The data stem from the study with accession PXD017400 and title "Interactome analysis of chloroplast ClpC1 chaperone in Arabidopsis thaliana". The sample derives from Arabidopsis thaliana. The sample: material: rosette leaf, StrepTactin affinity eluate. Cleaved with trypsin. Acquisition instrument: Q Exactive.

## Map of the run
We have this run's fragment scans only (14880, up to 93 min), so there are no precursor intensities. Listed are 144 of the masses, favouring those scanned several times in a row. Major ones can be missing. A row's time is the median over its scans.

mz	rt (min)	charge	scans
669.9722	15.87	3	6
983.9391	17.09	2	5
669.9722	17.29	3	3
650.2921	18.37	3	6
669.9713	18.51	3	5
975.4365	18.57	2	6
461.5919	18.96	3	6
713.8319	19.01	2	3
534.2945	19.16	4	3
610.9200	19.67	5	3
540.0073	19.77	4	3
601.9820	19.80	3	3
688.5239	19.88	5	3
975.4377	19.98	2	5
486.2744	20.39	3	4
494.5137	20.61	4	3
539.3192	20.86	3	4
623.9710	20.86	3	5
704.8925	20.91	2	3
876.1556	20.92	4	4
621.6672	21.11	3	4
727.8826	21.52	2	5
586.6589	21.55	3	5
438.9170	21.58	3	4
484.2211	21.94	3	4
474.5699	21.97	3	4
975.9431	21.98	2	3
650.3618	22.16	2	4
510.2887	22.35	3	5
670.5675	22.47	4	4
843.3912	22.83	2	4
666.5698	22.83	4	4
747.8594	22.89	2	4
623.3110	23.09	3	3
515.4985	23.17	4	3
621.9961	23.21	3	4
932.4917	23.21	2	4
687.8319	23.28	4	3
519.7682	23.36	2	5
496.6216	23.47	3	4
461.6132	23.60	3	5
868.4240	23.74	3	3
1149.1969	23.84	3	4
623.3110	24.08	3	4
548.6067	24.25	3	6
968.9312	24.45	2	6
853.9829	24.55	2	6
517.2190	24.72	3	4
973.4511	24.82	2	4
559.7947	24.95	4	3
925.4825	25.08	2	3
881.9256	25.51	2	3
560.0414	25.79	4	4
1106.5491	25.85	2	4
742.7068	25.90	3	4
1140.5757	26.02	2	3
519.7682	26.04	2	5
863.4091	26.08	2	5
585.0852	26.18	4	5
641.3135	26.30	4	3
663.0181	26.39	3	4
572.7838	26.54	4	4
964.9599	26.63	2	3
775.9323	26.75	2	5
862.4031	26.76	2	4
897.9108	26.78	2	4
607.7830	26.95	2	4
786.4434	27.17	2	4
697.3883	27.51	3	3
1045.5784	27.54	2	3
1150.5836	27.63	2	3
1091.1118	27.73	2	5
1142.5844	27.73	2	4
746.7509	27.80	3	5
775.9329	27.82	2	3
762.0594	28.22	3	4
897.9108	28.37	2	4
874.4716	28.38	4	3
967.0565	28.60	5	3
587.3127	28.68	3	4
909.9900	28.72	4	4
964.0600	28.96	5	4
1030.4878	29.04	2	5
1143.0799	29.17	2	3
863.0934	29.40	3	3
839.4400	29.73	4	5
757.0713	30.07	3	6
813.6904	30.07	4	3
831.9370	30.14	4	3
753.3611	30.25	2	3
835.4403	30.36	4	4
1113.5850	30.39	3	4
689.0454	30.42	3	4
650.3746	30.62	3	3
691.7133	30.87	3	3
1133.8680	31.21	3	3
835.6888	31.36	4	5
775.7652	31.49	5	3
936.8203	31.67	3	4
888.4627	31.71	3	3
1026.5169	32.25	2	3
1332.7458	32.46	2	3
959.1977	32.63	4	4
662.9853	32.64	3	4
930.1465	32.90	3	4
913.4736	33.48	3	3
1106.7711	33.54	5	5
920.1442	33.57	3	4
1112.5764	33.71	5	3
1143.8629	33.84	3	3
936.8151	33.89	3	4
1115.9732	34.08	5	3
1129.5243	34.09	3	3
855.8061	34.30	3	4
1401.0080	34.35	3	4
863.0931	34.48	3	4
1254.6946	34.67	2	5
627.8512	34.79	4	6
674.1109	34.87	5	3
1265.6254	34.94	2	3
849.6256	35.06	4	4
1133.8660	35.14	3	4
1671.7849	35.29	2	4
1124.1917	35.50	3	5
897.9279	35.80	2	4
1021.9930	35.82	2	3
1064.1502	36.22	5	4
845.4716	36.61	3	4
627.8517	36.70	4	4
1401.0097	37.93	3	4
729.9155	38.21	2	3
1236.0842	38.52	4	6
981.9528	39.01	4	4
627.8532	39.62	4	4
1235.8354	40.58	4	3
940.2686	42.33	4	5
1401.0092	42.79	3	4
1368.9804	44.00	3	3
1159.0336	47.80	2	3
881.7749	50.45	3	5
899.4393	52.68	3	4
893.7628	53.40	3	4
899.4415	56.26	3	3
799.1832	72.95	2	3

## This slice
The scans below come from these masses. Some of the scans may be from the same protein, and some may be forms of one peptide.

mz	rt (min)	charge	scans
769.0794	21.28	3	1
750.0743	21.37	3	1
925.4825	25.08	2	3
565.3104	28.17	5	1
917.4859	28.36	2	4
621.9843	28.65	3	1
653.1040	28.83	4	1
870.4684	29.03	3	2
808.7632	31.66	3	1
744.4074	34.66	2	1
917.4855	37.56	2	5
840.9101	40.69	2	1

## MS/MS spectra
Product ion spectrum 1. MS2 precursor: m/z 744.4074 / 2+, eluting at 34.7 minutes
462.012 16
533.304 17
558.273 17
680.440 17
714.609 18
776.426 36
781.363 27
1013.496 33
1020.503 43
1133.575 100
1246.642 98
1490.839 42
Assignments: 776.426 = y7 | 1020.503 = y9 | 1133.575 = y10 | 1246.642 = y11
Match: LQILEDGRLTDSK
Assignment confidence: highly likely

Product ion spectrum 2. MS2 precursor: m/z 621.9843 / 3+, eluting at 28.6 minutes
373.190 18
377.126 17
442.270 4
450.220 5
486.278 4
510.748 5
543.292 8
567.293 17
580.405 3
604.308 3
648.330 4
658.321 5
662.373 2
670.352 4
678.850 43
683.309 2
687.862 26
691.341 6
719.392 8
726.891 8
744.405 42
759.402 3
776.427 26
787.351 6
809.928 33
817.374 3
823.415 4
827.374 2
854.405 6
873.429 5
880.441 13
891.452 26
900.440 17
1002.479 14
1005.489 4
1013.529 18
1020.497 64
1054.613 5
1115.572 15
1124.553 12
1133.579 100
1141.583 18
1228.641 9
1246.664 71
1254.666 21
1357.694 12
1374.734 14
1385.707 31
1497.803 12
Against scan 1, this peptide measures about 376.13 Da heavier. Recurring here: that scan's y7, y9, y10 and y11.
Assignments: 450.220 = y4 | 776.427 = y7 | 891.452 = y8 | 1020.497 = y9 | 510.748 = y9²⁺ | 1133.579 = y10 | 567.293 = y10²⁺ | 1246.664 = y11 | 1374.734 = y12 | 687.862 = y12²⁺ | 744.405 = y13²⁺ | 809.928 = y14²⁺ | 377.126 = b3 | 759.402 = y7-NH3 | 1002.479 = y9-H2O | 1115.572 = y10-H2O | 1228.641 = y11-H2O | 1357.694 = y12-NH3 | 678.850 = y12-H2O²⁺ | 373.190 = int(MLQ)
Match: NMMLQILEDGRLTDSK
Assignment confidence: almost certain

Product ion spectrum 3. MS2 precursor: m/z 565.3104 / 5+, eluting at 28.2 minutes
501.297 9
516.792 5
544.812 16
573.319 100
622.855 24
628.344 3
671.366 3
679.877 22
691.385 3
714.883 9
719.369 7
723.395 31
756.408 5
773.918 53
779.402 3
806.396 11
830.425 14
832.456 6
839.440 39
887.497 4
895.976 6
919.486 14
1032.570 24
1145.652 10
Assignments: 501.297 = y9²⁺ | 544.812 = y10²⁺ | 573.319 = y11²⁺ | 622.855 = y12²⁺ | 679.877 = y13²⁺ | 723.395 = y14²⁺ | 773.918 = y15²⁺ | 895.976 = y17²⁺ | 806.396 = b7 | 919.486 = b8 | 1032.570 = b9 | 516.792 = b9²⁺ | 1145.652 = b10 | 839.440 = b15²⁺ | 671.366 = y13-NH3²⁺ | 714.883 = y14-NH3²⁺ | 830.425 = y16-H2O²⁺
Match: TVDFKNTLLIMTSNVGSSVIEKGGRR
Assignment confidence: highly likely

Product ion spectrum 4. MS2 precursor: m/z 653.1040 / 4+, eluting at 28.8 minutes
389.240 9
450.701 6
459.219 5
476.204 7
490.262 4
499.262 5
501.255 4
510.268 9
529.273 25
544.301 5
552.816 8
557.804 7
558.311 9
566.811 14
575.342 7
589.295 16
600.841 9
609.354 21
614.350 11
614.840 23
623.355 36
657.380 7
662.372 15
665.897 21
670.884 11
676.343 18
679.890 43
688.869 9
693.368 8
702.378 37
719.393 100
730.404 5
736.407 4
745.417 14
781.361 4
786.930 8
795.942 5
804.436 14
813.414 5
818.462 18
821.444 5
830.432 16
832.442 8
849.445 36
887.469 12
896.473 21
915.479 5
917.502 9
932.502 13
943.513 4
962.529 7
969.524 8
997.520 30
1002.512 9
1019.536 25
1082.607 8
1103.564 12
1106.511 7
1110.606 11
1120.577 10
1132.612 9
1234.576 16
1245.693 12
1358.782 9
Assignments: 389.240 = y3 | 575.342 = y5 | 662.372 = y6 | 719.393 = y7 | 818.462 = y8 | 932.502 = y9 | 1120.577 = y11 | 529.273 = b5 | 676.343 = b6 | 804.436 = b7 | 1019.536 = b9 | 510.268 = b9²⁺ | 1132.612 = b10 | 566.811 = b10²⁺ | 1245.693 = b11 | 623.355 = b11²⁺ | 1358.782 = b12 | 679.890 = b12²⁺ | 745.417 = b13²⁺ | 795.942 = b14²⁺ | 896.473 = b16²⁺ | 558.311 = y5-NH3 | 915.479 = y9-NH3 | 1103.564 = y11-NH3 | 730.404 = y14-H2O²⁺ | 1002.512 = b9-NH3 | 557.804 = b10-H2O²⁺ | 614.350 = b11-H2O²⁺ | 614.840 = b11-NH3²⁺ | 670.884 = b12-H2O²⁺ | 736.407 = b13-H2O²⁺ | 786.930 = b14-H2O²⁺ | 887.469 = b16-H2O²⁺
Match: GRTVDFKNTLLIMTSNVGSSVIEK
Assignment confidence: almost certain

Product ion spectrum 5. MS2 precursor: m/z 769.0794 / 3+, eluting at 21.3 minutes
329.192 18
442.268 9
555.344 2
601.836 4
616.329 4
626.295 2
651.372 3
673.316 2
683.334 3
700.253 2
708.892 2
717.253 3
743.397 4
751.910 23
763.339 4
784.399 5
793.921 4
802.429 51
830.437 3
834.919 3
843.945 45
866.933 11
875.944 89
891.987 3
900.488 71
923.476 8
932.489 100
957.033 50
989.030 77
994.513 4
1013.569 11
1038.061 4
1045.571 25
Assignments: 601.836 = y11²⁺ | 651.372 = y12²⁺ | 751.910 = y14²⁺ | 802.429 = y15²⁺ | 875.944 = y16²⁺ | 932.489 = y17²⁺ | 989.030 = y18²⁺ | 1045.571 = y19²⁺ | 442.268 = b4 | 555.344 = b5 | 743.397 = y14-NH3²⁺ | 793.921 = y15-NH3²⁺ | 843.945 = y16-CH4SO²⁺ | 866.933 = y16-H2O²⁺ | 900.488 = y17-CH4SO²⁺ | 923.476 = y17-H2O²⁺ | 957.033 = y18-CH4SO²⁺ | 1013.569 = y19-CH4SO²⁺
Match: NTLLIM(+15.99)TSNVGSSVIEK(+57.02)GGRR
Assignment confidence: less likely
Other contenders: NTLLIM(+15.99)TSNVGSSVIE(+57.02)KGGRR [less likely]

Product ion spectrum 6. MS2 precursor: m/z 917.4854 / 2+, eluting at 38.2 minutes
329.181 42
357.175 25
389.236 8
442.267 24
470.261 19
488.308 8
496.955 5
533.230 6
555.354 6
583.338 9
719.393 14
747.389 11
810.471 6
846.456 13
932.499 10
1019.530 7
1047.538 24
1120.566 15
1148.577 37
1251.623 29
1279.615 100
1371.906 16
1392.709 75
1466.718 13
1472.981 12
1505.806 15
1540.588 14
Assignments: 389.236 = y3 | 488.308 = y4 | 719.393 = y7 | 932.499 = y9 | 1047.538 = y10 | 1148.577 = y11 | 1279.615 = y12 | 1392.709 = y13 | 1505.806 = y14 | 329.181 = b3 | 442.267 = b4 | 555.354 = b5
Match: NTLLIMTS(+27.99)NVGSSVIEK
Assignment confidence: less likely
Other contenders: NTLLIMTSNVGS(+27.99)SVIEK [less likely]; NTLLIMTSNVGSS(+27.99)VIEK [less likely]; NTLLIMT(+27.99)SNVGSSVIEK [less likely]

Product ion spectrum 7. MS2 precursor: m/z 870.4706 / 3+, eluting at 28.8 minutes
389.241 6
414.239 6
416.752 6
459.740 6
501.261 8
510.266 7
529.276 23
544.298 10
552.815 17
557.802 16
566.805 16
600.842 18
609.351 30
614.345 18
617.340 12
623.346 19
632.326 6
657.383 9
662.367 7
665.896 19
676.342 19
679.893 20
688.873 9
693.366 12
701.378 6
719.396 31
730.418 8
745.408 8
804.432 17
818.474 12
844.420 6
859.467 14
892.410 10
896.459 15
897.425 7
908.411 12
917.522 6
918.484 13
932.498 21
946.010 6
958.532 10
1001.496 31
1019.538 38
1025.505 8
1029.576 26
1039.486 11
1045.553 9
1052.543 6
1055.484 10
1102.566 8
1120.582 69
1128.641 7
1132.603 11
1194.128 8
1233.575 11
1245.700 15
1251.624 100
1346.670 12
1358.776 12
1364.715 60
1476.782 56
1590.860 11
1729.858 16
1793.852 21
Same neutral mass as scan 4, at another charge and at about the same time. Shared peaks include that scan's b13²⁺, b16²⁺, y3, y6, y7, y8, y9 and y11.
Assignments: 389.241 = y3 | 662.367 = y6 | 719.396 = y7 | 818.474 = y8 | 932.498 = y9 | 1120.582 = y11 | 1251.624 = y12 | 1364.715 = y13 | 414.239 = b4 | 529.276 = b5 | 676.342 = b6 | 804.432 = b7 | 918.484 = b8 | 459.740 = b8²⁺ | 1019.538 = b9 | 510.266 = b9²⁺ | 1132.603 = b10 | 566.805 = b10²⁺ | 1245.700 = b11 | 623.346 = b11²⁺ | 1358.776 = b12 | 679.893 = b12²⁺ | 745.408 = b13²⁺ | 1590.860 = b14 | 896.459 = b16²⁺ | 946.010 = b17²⁺ | 701.378 = y7-H2O | 1102.566 = y11-H2O | 958.532 = y18-H2O²⁺ | 501.261 = b9-H2O²⁺ | 557.802 = b10-H2O²⁺ | 614.345 = b11-H2O²⁺ | 1052.543 = b20-H2O²⁺
Match: GRTVDFKNTLLIMTSNVGSSVIEK
Assignment confidence: almost certain

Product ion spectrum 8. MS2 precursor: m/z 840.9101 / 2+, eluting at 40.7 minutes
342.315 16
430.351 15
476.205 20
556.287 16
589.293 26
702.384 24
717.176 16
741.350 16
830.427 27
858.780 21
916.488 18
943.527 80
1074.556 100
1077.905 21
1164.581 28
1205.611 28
Assignments: 589.293 = y5 | 702.384 = y6 | 830.427 = y7 | 943.527 = y8 | 1074.556 = y9 | 476.205 = b4 | 1205.611 = b10
Match: DVFNMMLQILEDGR
Assignment confidence: almost certain

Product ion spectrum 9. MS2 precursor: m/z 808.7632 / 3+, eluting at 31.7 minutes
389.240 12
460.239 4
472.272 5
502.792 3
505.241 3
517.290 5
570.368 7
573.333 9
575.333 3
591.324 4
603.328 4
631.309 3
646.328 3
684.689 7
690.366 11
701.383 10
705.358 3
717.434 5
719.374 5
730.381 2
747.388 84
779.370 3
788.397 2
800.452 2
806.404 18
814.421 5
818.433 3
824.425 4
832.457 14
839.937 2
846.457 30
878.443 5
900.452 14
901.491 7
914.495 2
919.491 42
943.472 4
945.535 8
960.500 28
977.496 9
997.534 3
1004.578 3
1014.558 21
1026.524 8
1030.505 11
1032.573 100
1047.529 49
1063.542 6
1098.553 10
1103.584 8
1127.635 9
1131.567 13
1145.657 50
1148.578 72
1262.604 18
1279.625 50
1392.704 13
Compared with scan 3, the neutral mass is about 398.25 Da lighter. Recurring here: scan 3's b7, b8, b9 and b10.
Assignments: 389.240 = y3 | 690.366 = y6 | 747.388 = y7 | 846.457 = y8 | 960.500 = y9 | 1047.529 = y10 | 1148.578 = y11 | 1279.625 = y12 | 1392.704 = y13 | 705.358 = b6 | 806.404 = b7 | 919.491 = b8 | 1032.573 = b9 | 1145.657 = b10 | 573.333 = b10²⁺ | 943.472 = y9-NH3 | 1030.505 = y10-NH3 | 1262.604 = y12-NH3 | 631.309 = y12-H2O²⁺ | 1103.584 = y20-H2O²⁺ | 788.397 = b7-H2O | 1014.558 = b9-H2O | 1004.578 = a9 | 505.241 = int(DFKN)
Match: TVDFKNTLLIMTSNVGSS(+27.99)VIEK
Assignment confidence: about even
Other contenders: TVDFKNTLLIMTSNVGS(+27.99)SVIEK [less likely]

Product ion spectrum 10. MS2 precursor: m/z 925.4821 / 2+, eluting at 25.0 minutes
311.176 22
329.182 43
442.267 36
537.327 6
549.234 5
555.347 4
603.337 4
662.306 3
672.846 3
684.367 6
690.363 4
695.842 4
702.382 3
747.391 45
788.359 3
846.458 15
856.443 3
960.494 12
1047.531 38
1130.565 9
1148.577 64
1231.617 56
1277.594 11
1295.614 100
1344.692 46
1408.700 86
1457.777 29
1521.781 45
Assignments: 603.337 = y5 | 690.363 = y6 | 747.391 = y7 | 846.458 = y8 | 960.494 = y9 | 1047.531 = y10 | 1148.577 = y11 | 1295.614 = y12 | 1408.700 = y13 | 1521.781 = y14 | 329.182 = b3 | 442.267 = b4 | 555.347 = b5 | 702.382 = b6 | 1130.565 = y11-H2O | 1231.617 = y12-CH4SO | 1277.594 = y12-H2O | 1344.692 = y13-CH4SO | 695.842 = y13-H2O²⁺ | 1457.777 = y14-CH4SO | 311.176 = b3-H2O | 684.367 = b6-H2O
Match: NTLLIM(+15.99)TSNVGSS(+27.99)VIEK
Assignment confidence: more likely than not
Other contenders: NTLLIM(+15.99)TSNVGS(+27.99)SVIEK [less likely]

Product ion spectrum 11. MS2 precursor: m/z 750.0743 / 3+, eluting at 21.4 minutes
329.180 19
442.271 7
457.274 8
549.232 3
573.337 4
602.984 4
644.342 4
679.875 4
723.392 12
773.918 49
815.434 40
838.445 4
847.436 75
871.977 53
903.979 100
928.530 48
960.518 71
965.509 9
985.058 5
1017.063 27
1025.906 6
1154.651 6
Against scan 3, this peptide measures about 574.31 Da lighter. Shared peaks include scan 3's y13²⁺, y14²⁺ and y15²⁺.
Assignments: 679.875 = y13²⁺ | 723.392 = y14²⁺ | 773.918 = y15²⁺ | 847.436 = y16²⁺ | 903.979 = y17²⁺ | 960.518 = y18²⁺ | 1017.063 = y19²⁺ | 329.180 = b3 | 442.271 = b4 | 815.434 = y16-CH4SO²⁺ | 871.977 = y17-CH4SO²⁺ | 985.058 = y19-CH4SO²⁺
Match: NTLLIM(+15.99)TSNVGSSVIEKGGRR
Assignment confidence: highly likely

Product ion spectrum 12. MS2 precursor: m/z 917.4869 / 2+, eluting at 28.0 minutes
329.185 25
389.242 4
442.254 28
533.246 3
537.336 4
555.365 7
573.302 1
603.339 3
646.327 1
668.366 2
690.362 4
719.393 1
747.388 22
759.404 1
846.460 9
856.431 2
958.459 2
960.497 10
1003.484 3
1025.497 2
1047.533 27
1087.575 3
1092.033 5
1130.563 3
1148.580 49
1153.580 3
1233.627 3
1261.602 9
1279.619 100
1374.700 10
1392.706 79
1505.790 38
Assignments: 389.242 = y3 | 603.339 = y5 | 690.362 = y6 | 747.388 = y7 | 846.460 = y8 | 960.497 = y9 | 1047.533 = y10 | 1148.580 = y11 | 1279.619 = y12 | 1392.706 = y13 | 1505.790 = y14 | 329.185 = b3 | 1087.575 = b10 | 1130.563 = y11-H2O | 1261.602 = y12-H2O | 1374.700 = y13-H2O | 537.336 = b5-H2O
Match: NTLLIMTSNVGSS(+27.99)VIEK
Assignment confidence: more likely than not
Other contenders: NTLLIMTSNVGS(+27.99)SVIEK [less likely]

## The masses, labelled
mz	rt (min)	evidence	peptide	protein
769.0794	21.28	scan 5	NTLLIM(+15.99)TSNVGSSVIEK(+57.02)GGRR (only a guess)	CLPC1 (or a close relative), if the peptide is right
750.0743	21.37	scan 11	NTLLIM(+15.99)TSNVGSSVIEKGGRR	CLPC1 (or a close relative)
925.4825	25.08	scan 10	NTLLIM(+15.99)TSNVGSS(+27.99)VIEK (site uncertain)	CLPC1 (or a close relative)
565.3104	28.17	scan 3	TVDFKNTLLIMTSNVGSSVIEKGGRR	CLPC1 (or a close relative)
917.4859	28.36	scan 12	NTLLIMTSNVGSS(+27.99)VIEK (site uncertain)	CLPC1 (or a close relative)
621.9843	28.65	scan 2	NMMLQILEDGRLTDSK	CLPC1 (or a close relative)
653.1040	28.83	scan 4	GRTVDFKNTLLIMTSNVGSSVIEK	CLPC1 (or a close relative)
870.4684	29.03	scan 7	GRTVDFKNTLLIMTSNVGSSVIEK	CLPC1 (or a close relative)
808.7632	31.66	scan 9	TVDFKNTLLIMTSNVGSS(+27.99)VIEK (site uncertain)	CLPC1 (or a close relative)
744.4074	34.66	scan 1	LQILEDGRLTDSK	CLPC1 (or a close relative)
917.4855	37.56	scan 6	NTLLIMTS(+27.99)NVGSSVIEK (site uncertain)	CLPC1 (or a close relative)
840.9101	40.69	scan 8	DVFNMMLQILEDGR	CLPC1 (or a close relative)

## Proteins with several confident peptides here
- Scans 1, 2, 3, 4, 6, 7, 8, 9, 10, 11 and 12: 8 peptides of Chaperone protein ClpC1, chloroplastic (CLPC1, Q9FI56). These scans cover residues 725-771 of its 929 residues. Each could also come from a close relative. Scan 5 may belong here too.